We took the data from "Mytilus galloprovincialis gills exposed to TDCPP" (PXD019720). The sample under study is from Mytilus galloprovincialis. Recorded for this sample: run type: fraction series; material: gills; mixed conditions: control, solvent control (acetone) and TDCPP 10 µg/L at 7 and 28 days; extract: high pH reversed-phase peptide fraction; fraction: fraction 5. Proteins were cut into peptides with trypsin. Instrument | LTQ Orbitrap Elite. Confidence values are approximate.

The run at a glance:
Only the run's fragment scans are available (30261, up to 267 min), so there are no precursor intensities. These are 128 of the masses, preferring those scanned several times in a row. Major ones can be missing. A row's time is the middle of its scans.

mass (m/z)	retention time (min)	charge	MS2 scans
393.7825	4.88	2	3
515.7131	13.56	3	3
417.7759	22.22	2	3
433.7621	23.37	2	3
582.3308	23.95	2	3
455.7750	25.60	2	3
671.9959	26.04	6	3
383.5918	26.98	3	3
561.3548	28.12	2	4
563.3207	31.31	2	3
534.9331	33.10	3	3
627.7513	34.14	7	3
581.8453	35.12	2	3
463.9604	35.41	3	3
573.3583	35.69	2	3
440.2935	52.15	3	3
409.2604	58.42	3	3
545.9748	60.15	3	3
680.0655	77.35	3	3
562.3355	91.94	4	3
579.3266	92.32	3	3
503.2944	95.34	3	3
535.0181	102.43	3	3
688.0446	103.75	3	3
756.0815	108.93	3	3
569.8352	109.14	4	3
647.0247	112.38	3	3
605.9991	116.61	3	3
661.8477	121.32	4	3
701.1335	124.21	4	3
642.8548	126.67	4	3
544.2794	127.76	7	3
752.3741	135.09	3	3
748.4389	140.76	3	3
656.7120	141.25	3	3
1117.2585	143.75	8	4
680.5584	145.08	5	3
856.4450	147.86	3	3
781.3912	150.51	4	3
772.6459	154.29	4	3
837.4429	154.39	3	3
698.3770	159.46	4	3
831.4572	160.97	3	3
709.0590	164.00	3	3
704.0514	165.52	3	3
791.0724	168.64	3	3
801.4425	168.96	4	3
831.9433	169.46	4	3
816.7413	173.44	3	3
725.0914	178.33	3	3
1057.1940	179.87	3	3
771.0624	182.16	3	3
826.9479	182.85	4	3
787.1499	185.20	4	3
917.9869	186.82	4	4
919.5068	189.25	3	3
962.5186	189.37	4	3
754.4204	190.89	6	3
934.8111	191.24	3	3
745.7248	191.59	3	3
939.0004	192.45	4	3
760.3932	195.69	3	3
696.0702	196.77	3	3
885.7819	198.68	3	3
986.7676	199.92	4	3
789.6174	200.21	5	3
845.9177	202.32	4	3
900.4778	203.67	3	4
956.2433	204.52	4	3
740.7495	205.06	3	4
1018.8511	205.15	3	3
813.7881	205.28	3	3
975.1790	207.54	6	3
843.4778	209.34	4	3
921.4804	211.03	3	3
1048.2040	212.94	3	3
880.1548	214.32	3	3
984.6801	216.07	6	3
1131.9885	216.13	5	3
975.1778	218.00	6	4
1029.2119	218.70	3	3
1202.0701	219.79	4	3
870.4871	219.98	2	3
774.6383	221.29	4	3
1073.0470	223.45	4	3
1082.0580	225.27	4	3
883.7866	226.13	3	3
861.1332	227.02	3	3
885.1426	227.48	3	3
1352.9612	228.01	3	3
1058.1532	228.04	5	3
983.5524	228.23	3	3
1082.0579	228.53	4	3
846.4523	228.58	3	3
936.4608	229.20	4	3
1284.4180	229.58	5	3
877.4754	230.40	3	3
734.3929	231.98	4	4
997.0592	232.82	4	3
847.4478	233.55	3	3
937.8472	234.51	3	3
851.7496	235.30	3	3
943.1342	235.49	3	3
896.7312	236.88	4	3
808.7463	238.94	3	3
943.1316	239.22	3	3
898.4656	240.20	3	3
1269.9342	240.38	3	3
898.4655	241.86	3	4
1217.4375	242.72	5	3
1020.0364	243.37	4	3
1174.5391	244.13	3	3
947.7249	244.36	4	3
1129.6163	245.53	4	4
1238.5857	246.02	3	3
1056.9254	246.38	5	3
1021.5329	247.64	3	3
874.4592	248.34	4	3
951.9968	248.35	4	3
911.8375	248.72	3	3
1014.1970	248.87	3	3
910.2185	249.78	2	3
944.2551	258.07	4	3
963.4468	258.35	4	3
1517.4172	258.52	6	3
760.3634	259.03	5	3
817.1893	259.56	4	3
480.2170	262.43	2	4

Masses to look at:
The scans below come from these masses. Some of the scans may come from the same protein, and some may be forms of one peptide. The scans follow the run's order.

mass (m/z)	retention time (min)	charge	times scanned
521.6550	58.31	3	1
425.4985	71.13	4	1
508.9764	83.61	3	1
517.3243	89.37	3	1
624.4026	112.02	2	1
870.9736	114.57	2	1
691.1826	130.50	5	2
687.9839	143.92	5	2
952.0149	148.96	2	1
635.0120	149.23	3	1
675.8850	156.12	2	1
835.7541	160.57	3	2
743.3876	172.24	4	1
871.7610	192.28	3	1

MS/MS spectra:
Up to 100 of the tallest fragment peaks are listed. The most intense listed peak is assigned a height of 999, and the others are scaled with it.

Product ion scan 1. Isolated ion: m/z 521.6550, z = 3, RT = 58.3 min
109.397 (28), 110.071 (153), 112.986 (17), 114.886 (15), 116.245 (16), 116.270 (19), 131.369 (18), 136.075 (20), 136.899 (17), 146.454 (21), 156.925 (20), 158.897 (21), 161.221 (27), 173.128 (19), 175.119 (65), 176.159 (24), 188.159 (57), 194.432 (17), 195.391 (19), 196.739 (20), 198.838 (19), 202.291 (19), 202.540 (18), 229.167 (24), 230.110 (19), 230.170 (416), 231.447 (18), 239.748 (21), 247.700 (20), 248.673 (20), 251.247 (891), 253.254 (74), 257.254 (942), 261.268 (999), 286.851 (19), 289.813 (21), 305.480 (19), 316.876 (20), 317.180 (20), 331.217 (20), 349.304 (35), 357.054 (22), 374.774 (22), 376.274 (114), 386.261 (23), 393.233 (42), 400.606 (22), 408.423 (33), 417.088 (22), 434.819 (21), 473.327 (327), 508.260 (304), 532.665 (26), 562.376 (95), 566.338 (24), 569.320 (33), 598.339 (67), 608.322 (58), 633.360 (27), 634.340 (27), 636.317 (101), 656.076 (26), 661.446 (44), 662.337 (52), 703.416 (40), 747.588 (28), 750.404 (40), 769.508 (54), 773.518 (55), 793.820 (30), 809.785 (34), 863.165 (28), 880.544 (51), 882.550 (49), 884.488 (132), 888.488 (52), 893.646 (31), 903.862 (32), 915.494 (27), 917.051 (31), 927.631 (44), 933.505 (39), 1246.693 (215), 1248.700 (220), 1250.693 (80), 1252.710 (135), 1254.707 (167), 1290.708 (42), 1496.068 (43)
Top hit: [+229.1629]-YDQPK[+229.1629]PK[+229.1629] (very likely)
Annotation:
230.170 intact tag
473.327 y2
508.260 b2
376.274 y1
636.317 b3
608.322 a3
927.631 y4
393.233 b1
136.075 imm. Y

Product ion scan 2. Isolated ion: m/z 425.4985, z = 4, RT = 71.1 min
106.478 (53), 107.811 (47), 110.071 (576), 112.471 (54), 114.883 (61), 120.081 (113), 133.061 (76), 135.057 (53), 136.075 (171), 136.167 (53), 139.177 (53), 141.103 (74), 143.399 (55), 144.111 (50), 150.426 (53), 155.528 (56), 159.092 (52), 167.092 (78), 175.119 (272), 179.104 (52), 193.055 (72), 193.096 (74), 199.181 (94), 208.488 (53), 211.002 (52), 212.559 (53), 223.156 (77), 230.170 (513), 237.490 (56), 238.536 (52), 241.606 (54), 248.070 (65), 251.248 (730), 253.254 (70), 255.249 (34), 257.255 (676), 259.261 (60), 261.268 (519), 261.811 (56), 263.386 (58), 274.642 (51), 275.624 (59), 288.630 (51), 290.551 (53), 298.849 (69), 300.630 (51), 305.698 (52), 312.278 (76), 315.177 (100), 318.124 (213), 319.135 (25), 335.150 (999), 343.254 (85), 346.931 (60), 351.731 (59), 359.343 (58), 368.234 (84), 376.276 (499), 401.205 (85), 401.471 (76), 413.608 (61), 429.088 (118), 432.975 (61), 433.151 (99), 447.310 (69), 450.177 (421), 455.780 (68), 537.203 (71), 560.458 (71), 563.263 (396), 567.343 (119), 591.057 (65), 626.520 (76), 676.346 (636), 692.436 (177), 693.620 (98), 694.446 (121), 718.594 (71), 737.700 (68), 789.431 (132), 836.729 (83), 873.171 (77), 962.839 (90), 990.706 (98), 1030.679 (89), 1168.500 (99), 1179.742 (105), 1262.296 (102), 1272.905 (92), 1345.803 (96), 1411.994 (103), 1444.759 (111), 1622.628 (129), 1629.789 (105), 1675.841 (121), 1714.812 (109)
Top hit: [+229.1629]-K[+229.1629]DHALLIDC[+57.0215]R (near certain)
Annotation:
335.150 y2
676.346 y5
110.071 imm. H
230.170 intact tag
450.177 y3
563.263 y4
175.119 y1
318.124 y2-NH3
789.431 y6
433.151 y3-NH3
455.780 b4^2+
351.731 b2^2+

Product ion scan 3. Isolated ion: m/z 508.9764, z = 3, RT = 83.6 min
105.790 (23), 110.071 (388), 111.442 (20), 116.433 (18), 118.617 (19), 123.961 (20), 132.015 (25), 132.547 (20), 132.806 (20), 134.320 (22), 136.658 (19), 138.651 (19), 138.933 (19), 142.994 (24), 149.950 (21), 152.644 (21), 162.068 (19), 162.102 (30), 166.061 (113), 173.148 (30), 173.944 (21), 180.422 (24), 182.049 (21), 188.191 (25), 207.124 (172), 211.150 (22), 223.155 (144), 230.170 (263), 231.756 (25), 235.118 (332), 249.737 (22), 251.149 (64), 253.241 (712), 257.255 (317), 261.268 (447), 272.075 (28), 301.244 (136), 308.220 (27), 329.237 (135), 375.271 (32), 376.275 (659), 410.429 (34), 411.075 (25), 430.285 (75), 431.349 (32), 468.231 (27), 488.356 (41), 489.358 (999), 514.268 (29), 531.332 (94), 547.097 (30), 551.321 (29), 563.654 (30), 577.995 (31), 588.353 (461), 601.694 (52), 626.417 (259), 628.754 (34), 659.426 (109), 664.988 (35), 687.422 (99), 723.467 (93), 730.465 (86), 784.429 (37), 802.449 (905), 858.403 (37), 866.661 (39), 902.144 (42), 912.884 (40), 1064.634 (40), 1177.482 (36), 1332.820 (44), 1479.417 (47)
Top hit: [+229.1629]-VTTGVDPHIK[+229.1629] (near certain)
Annotation:
489.358 y2
802.449 b6
376.275 y1
588.353 b4
110.071 imm. H
235.118 internal-PH
230.170 intact tag
626.417 y3
207.124 internal-PH-CO
223.155 internal-HI-CO
301.244 a1
329.237 b1
659.426 a5
687.422 b5
531.332 b3
723.467 y4
430.285 b2
251.149 internal-HI

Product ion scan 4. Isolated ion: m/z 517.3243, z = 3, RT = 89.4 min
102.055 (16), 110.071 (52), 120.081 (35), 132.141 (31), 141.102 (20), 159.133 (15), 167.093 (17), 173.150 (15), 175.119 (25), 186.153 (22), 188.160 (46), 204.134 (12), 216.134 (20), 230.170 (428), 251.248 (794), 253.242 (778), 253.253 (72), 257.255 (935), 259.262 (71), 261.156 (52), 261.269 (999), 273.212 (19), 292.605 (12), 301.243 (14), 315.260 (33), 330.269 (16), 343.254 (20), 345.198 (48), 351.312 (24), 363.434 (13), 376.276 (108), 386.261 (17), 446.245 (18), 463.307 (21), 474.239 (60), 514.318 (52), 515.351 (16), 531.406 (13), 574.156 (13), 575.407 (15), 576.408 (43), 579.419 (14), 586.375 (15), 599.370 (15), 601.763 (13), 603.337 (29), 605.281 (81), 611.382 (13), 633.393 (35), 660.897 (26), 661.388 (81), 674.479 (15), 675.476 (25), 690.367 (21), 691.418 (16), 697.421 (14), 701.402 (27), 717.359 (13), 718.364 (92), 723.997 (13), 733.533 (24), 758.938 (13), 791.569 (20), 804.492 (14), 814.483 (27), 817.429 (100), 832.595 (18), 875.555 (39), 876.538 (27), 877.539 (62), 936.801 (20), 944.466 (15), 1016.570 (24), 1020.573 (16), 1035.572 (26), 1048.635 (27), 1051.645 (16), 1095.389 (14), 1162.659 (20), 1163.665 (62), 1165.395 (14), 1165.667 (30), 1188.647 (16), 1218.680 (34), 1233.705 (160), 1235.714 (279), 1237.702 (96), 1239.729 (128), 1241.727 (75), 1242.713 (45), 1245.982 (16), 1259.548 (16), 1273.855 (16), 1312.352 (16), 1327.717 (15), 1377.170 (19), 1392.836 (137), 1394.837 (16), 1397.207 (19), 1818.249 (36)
Top hit: [+229.1629]-DEMLVK[+229.1629]K[+229.1629] (very likely)
Annotation:
230.170 intact tag
376.276 y1
817.429 b5
718.364 b4
605.281 b3
474.239 b2
345.198 b1
733.533 y2
690.367 a4
446.245 a2
832.595 y3
102.055 imm. E

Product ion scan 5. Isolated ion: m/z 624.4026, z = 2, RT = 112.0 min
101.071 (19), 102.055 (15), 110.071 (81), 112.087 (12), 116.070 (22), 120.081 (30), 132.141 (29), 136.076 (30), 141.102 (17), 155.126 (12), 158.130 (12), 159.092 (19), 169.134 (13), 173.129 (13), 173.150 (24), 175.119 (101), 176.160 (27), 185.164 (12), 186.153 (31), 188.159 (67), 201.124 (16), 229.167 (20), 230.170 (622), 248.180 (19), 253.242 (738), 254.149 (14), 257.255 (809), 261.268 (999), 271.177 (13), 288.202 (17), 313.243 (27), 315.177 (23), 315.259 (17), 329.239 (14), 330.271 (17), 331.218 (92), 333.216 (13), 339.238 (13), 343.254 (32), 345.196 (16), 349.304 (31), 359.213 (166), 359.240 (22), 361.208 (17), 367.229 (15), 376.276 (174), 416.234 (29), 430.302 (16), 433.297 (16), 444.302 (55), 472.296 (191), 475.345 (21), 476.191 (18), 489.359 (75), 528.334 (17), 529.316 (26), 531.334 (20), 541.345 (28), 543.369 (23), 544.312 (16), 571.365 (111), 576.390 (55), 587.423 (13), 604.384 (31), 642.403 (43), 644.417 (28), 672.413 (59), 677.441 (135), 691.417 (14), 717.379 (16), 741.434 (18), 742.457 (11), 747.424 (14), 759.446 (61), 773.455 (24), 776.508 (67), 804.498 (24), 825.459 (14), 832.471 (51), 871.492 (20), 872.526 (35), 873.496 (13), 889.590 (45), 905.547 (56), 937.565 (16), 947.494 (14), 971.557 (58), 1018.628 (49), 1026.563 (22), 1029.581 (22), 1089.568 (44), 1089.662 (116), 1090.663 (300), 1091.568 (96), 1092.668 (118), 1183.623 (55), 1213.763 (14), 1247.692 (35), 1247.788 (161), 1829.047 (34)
Top hit: [+229.1629]-ELVTSLK[+229.1629] (very likely)
Annotation:
230.170 intact tag
472.296 b2
376.276 y1
359.213 b1
1247.788 prec
677.441 y4
571.365 b3
331.218 a1
489.359 y2
776.508 y5
759.446 b5
672.413 b4
444.302 a2
576.390 y3
889.590 y6
872.526 b6
644.417 a4
543.369 a3
741.434 b5-H2O
102.055 imm. E

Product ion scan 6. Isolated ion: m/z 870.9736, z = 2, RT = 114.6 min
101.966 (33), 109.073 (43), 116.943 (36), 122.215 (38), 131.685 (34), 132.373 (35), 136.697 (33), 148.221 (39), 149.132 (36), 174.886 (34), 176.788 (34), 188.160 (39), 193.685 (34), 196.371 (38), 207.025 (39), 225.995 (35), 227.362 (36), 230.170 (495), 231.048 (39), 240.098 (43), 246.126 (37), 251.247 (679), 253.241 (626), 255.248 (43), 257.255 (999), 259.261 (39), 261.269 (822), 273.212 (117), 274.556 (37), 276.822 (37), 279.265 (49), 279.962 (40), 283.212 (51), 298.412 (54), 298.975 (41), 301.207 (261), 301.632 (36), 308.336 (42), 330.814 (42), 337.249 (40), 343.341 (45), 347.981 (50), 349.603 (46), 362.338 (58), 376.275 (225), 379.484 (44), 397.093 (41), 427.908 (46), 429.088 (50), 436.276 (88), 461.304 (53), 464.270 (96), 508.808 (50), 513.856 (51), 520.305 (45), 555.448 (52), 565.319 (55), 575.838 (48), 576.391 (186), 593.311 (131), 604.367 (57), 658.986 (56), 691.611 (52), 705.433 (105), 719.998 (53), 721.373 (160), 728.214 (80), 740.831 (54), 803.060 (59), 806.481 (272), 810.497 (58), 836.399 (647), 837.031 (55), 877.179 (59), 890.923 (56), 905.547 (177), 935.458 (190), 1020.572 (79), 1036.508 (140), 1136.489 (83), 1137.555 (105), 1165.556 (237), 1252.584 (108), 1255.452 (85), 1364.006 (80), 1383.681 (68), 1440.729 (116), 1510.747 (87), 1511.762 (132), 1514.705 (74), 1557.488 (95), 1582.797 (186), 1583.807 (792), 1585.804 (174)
Top hit: [+229.1629]-AYEQDVTESLK[+229.1629] (near certain)
Annotation:
836.399 b5
230.170 intact tag
806.481 y5
301.207 b1
1165.556 b8
376.275 y1
935.458 b6
576.391 y3
905.547 y6
721.373 b4
1036.508 b7
593.311 b3
273.212 a1
1440.729 y10
1252.584 b9
1137.555 a8
705.433 y4
464.270 b2
436.276 a2
1020.572 y7
565.319 a3

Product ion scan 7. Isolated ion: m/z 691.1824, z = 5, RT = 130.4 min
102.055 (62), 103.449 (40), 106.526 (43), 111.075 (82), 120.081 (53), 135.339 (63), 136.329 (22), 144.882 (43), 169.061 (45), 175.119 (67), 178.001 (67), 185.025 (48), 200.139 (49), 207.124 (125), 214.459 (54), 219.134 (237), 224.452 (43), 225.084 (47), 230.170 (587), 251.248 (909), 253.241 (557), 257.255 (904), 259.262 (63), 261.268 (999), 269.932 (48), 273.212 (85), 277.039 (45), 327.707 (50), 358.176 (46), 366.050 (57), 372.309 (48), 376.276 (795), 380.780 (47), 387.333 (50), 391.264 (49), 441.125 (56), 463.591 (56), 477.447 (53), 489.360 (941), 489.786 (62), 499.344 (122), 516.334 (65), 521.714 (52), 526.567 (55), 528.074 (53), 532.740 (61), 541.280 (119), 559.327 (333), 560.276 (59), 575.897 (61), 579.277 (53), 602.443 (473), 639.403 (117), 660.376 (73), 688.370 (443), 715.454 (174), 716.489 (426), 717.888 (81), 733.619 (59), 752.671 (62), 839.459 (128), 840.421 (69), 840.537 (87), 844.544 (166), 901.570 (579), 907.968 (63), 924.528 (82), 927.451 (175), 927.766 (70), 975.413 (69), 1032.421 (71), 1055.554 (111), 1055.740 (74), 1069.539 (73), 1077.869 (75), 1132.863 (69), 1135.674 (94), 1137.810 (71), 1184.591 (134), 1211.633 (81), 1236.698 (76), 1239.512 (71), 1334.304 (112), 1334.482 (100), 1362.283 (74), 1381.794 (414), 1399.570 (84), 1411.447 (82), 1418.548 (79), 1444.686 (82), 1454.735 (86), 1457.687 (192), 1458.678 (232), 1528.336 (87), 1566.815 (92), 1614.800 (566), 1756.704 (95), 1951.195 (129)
Top hit: [+229.1629]-LTDEIRDEIANDPM[+15.9949]K[+229.1629]TPHGQNLLK[+229.1629] (very likely)
Annotation:
489.360 y2
376.276 y1
230.170 intact tag
901.570 y6
1614.800 b12
602.443 y3
688.370 b4
716.489 y4
559.327 b3
844.544 y5
1184.591 b8-NH3
1055.554 b7-NH3
1135.674 y8
660.376 a4
102.055 imm. E

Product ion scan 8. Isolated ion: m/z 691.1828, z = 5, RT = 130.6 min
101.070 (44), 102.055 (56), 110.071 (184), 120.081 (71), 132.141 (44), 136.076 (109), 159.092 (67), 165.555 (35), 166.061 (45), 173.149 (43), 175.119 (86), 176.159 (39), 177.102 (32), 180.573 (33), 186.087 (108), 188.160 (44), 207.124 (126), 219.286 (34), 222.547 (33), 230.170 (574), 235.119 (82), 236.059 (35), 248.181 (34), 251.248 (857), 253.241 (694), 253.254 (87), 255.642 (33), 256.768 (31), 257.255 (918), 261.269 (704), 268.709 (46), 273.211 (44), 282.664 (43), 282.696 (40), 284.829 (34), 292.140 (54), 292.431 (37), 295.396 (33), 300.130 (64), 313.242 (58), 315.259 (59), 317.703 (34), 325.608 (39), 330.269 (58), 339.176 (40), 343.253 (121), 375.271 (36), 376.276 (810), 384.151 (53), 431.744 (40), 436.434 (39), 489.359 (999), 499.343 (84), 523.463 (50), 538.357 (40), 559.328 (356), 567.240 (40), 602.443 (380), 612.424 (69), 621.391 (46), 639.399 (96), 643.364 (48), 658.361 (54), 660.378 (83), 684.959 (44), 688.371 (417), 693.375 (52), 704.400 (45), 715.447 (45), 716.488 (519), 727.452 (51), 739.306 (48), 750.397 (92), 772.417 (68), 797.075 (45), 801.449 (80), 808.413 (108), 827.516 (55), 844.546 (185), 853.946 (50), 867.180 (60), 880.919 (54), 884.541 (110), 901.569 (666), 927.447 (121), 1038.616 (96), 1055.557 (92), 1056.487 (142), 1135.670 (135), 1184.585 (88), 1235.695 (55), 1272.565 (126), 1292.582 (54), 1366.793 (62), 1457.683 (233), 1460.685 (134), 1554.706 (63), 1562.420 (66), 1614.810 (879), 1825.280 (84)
Same precursor as scan 7 and at about the same time. The peaks in common include that scan's b12, y1, y2, y3, y4, y5, y6 and y8.
Top hit: [+229.1629]-LTDEIRDEIANDPM[+15.9949]K[+229.1629]TPHGQNLLK[+229.1629] (near certain)
Annotation:
489.359 y2
1614.810 b12
376.276 y1
901.569 y6
230.170 intact tag
716.488 y4
688.371 b4
602.443 y3
559.328 b3
844.546 y5
110.071 imm. H
1135.670 y8
207.124 internal-PH-CO
343.253 b1
884.541 y6-NH3
186.087 internal-AN
1038.616 y7
1055.557 b7-NH3
750.397 b11^2+
1184.585 b8-NH3
660.378 a4
235.119 internal-PH
801.449 b5
300.130 internal-GQN
315.259 a1
102.055 imm. E
827.516 y5-NH3
292.140 internal-PHG
693.375 b10^2+
101.070 imm. Q

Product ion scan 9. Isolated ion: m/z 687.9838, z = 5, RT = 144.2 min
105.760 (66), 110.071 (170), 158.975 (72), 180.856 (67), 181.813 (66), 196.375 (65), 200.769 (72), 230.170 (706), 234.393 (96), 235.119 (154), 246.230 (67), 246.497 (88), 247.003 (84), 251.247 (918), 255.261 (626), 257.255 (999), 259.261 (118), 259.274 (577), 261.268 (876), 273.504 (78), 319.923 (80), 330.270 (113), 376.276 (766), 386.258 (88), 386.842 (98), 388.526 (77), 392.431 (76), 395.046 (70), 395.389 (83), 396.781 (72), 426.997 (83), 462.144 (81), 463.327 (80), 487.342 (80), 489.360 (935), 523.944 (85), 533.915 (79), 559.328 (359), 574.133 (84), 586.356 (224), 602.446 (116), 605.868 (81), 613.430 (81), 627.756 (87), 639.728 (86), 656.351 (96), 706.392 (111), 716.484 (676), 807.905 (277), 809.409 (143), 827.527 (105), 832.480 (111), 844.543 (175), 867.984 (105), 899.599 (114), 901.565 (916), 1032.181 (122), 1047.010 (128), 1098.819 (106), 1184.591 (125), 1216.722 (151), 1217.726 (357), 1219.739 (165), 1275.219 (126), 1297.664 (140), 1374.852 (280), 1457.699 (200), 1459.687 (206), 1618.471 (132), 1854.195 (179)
Against scan 7, the neutral mass is about 15.99 Da lighter. The peaks in common include that scan's b3, y1, y2, y3, y4, y5 and y6.
Top hit: [+229.1629]-LTDEIRDEIANDPMK[+229.1629]TPHGQNLLK[+229.1629] (very likely)
Annotation:
489.360 y2
901.565 y6
376.276 y1
230.170 intact tag
716.484 y4
559.328 b3
807.905 b12^2+
586.356 internal-PMK[+229.1629]
844.543 y5
110.071 imm. H
1184.591 b8-NH3
602.446 y3

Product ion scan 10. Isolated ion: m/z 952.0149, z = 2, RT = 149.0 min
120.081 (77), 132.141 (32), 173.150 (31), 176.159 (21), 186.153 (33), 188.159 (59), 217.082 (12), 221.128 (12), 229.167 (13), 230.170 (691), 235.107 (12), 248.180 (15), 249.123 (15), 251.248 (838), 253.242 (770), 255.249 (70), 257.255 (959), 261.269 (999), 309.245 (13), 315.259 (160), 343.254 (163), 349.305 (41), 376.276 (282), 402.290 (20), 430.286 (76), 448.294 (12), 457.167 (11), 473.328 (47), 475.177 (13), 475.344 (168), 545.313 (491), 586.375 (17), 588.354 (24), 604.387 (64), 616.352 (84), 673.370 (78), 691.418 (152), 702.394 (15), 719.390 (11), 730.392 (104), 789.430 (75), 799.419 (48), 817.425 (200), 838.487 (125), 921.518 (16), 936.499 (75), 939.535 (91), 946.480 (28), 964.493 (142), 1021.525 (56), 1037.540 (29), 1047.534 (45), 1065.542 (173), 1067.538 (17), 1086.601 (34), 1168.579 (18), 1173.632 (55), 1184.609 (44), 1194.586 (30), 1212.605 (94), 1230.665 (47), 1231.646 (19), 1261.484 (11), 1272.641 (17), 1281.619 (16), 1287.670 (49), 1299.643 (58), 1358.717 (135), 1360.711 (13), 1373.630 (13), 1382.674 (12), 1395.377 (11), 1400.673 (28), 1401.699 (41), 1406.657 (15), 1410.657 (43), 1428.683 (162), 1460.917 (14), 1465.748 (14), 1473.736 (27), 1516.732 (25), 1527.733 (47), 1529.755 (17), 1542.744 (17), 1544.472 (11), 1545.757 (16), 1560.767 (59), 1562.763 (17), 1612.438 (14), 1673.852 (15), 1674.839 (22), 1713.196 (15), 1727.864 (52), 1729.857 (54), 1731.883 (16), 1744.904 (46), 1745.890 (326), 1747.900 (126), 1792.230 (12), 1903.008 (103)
Top hit: [+229.1629]-LSDAGGSFTFSEVK[+229.1629] (near certain)
Annotation:
230.170 intact tag
545.313 b3
376.276 y1
817.425 b7
1065.542 b9
475.344 y2
343.254 b1
1428.683 b12
315.259 a1
691.418 y4
964.493 b8
1358.717 y11
838.487 y5
730.392 b6
1212.605 b10
939.535 y6
616.352 b4
673.370 b5
120.081 imm. F
430.286 b2
789.430 a7
936.499 a8
604.387 y3
1560.767 y13
1299.643 b11
1173.632 y8
1287.670 y10
799.419 b7-H2O
1230.665 y9
1047.534 b9-H2O
1184.609 a10
1086.601 y7
1037.540 a9
946.480 b8-H2O
1473.736 y12
588.354 a4
402.290 a2
586.375 y3-H2O
1281.619 b11-H2O
921.518 y6-H2O
702.394 a6

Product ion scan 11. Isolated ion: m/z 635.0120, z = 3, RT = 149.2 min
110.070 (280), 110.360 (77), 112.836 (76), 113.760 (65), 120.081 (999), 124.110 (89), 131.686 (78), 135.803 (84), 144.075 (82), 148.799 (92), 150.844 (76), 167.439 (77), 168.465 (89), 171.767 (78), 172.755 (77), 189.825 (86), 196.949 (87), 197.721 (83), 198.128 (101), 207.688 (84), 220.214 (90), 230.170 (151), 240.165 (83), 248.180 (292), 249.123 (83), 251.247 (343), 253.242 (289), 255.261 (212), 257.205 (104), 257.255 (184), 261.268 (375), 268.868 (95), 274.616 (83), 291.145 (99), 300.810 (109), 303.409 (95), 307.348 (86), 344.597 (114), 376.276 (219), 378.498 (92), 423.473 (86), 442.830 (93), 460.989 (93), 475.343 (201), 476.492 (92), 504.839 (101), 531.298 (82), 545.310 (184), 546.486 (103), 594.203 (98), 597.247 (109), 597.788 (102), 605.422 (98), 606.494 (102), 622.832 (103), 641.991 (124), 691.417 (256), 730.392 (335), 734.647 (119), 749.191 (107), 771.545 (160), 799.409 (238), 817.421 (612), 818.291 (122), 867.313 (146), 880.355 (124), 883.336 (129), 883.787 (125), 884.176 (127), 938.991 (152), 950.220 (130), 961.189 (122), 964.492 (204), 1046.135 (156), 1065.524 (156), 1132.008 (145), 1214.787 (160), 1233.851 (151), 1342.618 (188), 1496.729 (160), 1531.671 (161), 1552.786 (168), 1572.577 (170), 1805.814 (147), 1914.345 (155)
The same neutral mass as scan 10, at another charge and at about the same time. The peaks in common include scan 10's b3, b6, b7, b8, y1, y2 and y4.
Top hit: [+229.1629]-LSDAGGSFTFSEVK[+229.1629] (near certain)
Annotation:
120.081 imm. F
817.421 b7
730.392 b6
691.417 y4
799.409 b7-H2O
376.276 y1
964.492 b8
475.343 y2
545.310 b3
230.170 intact tag

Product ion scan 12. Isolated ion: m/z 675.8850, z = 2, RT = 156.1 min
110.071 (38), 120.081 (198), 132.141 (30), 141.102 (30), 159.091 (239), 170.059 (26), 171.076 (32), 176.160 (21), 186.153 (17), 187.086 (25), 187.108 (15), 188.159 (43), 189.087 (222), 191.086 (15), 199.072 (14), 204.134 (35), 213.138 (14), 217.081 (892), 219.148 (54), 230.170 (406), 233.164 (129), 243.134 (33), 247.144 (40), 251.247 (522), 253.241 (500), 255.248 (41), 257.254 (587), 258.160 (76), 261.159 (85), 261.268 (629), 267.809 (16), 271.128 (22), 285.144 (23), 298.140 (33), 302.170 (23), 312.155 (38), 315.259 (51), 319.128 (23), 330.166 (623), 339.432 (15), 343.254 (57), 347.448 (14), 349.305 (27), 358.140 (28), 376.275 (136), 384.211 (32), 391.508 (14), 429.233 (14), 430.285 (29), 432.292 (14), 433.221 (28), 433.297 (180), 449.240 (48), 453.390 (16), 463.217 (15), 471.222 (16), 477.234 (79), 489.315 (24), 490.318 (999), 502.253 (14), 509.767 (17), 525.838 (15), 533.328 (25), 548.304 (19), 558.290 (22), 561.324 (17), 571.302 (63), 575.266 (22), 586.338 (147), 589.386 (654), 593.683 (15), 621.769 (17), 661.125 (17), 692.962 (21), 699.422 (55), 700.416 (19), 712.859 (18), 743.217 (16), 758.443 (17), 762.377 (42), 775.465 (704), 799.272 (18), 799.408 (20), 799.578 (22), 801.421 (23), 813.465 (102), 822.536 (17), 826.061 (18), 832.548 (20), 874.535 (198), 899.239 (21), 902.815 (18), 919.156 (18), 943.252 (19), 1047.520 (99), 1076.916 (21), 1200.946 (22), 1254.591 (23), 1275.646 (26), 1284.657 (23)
Top hit: SELFVWVGGK[+229.1629] (near certain)
Annotation:
490.318 y3
217.081 b2
775.465 y5
589.386 y4
330.166 b3
230.170 intact tag
159.091 imm. W
189.087 a2
874.535 y6
120.081 imm. F
433.297 y2
376.275 y1
233.164 internal-LF-CO
261.159 internal-LF
477.234 b4
219.148 internal-FV-CO
449.240 a4
762.377 b6
247.144 internal-FV
312.155 b3-H2O
243.134 internal-EL
433.221 internal-FVW
302.170 a3
558.290 b5-H2O
758.443 y5-NH3
199.072 b2-H2O

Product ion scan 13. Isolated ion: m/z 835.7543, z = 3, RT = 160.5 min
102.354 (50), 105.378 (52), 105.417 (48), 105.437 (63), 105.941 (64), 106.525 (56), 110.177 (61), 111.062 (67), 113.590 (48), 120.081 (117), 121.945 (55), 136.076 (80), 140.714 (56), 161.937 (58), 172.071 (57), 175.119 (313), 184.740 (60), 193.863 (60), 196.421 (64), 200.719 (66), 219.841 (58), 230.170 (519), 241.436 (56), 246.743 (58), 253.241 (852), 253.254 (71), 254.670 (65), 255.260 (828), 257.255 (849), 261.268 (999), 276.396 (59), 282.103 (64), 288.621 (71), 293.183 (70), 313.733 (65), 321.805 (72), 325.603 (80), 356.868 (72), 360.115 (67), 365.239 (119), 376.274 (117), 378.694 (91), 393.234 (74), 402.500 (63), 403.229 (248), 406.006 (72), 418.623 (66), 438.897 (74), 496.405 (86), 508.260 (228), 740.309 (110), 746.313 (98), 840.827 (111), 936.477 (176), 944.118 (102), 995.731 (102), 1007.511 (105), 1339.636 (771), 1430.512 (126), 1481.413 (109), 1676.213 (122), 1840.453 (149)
Top hit: [+229.1629]-YDWK[+229.1629]DSNMALFGTDVER (very likely)
Annotation:
1339.636 y12
230.170 intact tag
175.119 y1
403.229 y3
508.260 b2
936.477 y8
365.239 a1
120.081 imm. F
1007.511 y9
136.076 imm. Y
393.234 b1

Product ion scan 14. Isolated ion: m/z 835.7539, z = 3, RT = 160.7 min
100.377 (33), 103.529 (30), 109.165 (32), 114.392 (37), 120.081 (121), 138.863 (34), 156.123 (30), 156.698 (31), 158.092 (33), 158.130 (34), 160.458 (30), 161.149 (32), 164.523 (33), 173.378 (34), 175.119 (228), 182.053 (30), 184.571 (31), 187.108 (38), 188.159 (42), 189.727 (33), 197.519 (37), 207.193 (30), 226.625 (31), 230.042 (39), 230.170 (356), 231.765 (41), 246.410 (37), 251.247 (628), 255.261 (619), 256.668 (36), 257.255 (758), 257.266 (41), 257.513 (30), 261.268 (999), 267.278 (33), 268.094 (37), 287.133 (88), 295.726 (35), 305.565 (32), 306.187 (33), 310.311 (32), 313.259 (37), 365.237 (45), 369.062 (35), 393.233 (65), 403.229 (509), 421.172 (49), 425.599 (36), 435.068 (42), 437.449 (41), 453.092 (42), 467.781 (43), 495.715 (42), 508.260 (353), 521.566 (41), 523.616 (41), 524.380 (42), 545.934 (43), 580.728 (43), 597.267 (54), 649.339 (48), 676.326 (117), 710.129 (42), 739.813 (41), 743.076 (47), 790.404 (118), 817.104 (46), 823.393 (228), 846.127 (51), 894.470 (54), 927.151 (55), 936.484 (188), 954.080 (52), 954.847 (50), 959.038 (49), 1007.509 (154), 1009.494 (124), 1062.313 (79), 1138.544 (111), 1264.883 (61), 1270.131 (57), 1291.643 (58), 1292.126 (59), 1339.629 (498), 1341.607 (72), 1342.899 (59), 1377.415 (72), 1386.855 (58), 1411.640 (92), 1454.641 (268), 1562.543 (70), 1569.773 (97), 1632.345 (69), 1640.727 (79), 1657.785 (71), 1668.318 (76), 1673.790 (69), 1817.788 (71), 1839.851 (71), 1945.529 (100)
The same precursor as scan 13 and at about the same time. Shared peaks include scan 13's b1, b2, y1, y3, y8, y9 and y12.
Top hit: [+229.1629]-YDWK[+229.1629]DSNMALFGTDVER (near certain)
Annotation:
403.229 y3
1339.629 y12
230.170 intact tag
508.260 b2
175.119 y1
823.393 y7
936.484 y8
1007.509 y9
120.081 imm. F
676.326 y6
1138.544 y10
1569.773 b9
287.133 y2-NH3
393.233 b1
421.172 internal-FGTD
365.237 a1
158.092 y1-NH3

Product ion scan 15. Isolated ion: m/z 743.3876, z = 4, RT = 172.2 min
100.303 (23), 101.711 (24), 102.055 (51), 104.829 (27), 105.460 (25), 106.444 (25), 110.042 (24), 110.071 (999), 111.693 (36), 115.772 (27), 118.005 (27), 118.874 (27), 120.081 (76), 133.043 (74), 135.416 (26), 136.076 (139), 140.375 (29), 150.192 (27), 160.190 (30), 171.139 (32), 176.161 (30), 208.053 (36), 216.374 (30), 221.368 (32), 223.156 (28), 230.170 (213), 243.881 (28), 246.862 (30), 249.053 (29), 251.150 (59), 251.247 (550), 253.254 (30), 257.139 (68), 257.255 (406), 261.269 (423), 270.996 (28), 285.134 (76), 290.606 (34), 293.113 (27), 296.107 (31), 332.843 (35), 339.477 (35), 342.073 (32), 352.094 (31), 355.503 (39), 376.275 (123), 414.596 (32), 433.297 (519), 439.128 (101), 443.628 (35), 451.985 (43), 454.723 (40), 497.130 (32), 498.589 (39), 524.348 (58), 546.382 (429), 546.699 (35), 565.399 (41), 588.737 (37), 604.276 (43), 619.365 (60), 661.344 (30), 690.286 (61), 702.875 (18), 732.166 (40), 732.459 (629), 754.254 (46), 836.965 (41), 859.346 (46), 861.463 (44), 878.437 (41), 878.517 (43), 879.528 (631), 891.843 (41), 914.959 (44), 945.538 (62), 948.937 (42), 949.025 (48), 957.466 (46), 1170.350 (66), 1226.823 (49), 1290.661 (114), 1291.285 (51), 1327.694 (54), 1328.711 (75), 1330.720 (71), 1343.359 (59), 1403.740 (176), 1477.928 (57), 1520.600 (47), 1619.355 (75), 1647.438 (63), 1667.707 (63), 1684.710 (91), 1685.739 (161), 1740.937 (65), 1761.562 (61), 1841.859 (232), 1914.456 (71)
Top hit: [+229.1629]-K[+229.1629]NEDSEELC[+57.0215]YDLHFWIGK[+229.1629] (near certain)
Annotation:
110.071 imm. H
879.528 y5
732.459 y4
433.297 y2
546.382 y3
1841.859 b11
230.170 intact tag
1403.740 b8
136.076 imm. Y
376.275 y1
1290.661 b7
439.128 internal-C[+57.0215]YD
285.134 internal-HF
120.081 imm. F
133.043 imm. C(cam)
257.139 internal-HF-CO
945.538 b4
251.150 internal-LH
102.055 imm. E
223.156 internal-LH-CO

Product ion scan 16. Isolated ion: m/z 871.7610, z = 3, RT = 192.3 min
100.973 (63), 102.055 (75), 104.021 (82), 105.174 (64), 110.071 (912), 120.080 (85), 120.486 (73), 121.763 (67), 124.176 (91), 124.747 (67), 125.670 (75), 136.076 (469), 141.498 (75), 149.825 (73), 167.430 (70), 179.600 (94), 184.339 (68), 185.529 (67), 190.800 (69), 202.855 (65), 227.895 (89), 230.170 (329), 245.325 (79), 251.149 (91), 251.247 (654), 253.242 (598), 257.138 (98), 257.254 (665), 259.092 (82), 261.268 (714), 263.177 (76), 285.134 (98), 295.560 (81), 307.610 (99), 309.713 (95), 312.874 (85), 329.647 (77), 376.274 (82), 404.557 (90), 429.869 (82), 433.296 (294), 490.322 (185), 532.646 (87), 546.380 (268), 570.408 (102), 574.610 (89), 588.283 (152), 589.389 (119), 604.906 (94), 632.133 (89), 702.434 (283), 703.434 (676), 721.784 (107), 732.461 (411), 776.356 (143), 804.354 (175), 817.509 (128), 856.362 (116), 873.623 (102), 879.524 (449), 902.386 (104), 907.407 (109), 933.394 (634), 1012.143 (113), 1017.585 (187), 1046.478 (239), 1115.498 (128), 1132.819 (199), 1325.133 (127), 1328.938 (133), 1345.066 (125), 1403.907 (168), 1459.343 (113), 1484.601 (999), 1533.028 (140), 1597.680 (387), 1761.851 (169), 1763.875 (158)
Compared with scan 15, the neutral mass is about 357.26 Da lighter. Shared peaks include that scan's y1, y2, y3, y4 and y5. Moved by the same mass: that scan's b4 to 588.283 (b3 here), b7 to 933.394 (b6 here), b8 to 1046.478 (b7 here), b11 to 1484.601 (b10 here).
Top hit: [+229.1629]-NEDSEELC[+57.0215]YDLHFWIGK[+229.1629] (near certain)
Annotation:
1484.601 b10
110.071 imm. H
933.394 b6
136.076 imm. Y
879.524 y5
732.461 y4
1597.680 b11
230.170 intact tag
433.296 y2
546.380 y3
1046.478 b7
804.354 b5
588.283 b3
776.356 a5
120.080 imm. F
376.274 y1
102.055 imm. E

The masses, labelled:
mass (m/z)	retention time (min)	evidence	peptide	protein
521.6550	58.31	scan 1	[+229.1629]-YDQPK[+229.1629]PK[+229.1629]	Translocon-associated protein subunit beta (A0A8B6E3A2)
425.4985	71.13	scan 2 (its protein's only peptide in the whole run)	[+229.1629]-K[+229.1629]DHALLIDC[+57.0215]R	Galactokinase (A0A8B6GIP4) (rests on one peptide)
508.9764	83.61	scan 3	[+229.1629]-VTTGVDPHIK[+229.1629]	a variant or close relative of EF-hand domain-containing protein (A0A8B6GHU1)
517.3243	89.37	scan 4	[+229.1629]-DEMLVK[+229.1629]K[+229.1629]	EF-hand domain-containing protein (A0A8B6GHU1)
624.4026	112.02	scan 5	[+229.1629]-ELVTSLK[+229.1629]	Dynactin 1 (A0A8B6EGU4)
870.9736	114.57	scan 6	[+229.1629]-AYEQDVTESLK[+229.1629]	EF-hand domain-containing protein (A0A8B6GHU1)
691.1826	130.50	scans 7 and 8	[+229.1629]-LTDEIRDEIANDPM[+15.9949]K[+229.1629]TPHGQNLLK[+229.1629]	EF-hand domain-containing protein (A0A8B6GHU1)
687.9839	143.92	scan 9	[+229.1629]-LTDEIRDEIANDPMK[+229.1629]TPHGQNLLK[+229.1629]	EF-hand domain-containing protein (A0A8B6GHU1)
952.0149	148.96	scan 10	[+229.1629]-LSDAGGSFTFSEVK[+229.1629]	Actin-modulator (A0A8B6HGI4)
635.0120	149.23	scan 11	[+229.1629]-LSDAGGSFTFSEVK[+229.1629]	Actin-modulator (A0A8B6HGI4)
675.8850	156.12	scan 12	SELFVWVGGK[+229.1629]	Actin-modulator (A0A8B6HGI4)
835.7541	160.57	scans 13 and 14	[+229.1629]-YDWK[+229.1629]DSNMALFGTDVER	Actin-modulator (A0A8B6HGI4)
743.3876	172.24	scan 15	[+229.1629]-K[+229.1629]NEDSEELC[+57.0215]YDLHFWIGK[+229.1629]	Actin-modulator (A0A8B6HGI4)
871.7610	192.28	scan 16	[+229.1629]-NEDSEELC[+57.0215]YDLHFWIGK[+229.1629]	Actin-modulator (A0A8B6HGI4)

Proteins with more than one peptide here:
- Scans 3, 4, 6, 7, 8 and 9: 4 peptides of EF-hand domain-containing protein (MGAL_10B074860, A0A8B6GHU1) or of its close relatives.
- Scans 10, 11, 12, 13, 14, 15 and 16: 5 peptides of Actin-modulator (MGAL_10B082711, A0A8B6HGI4). These scans cover residues 10-26, 83-100, 279-292 and 313-322 of its 367 residues.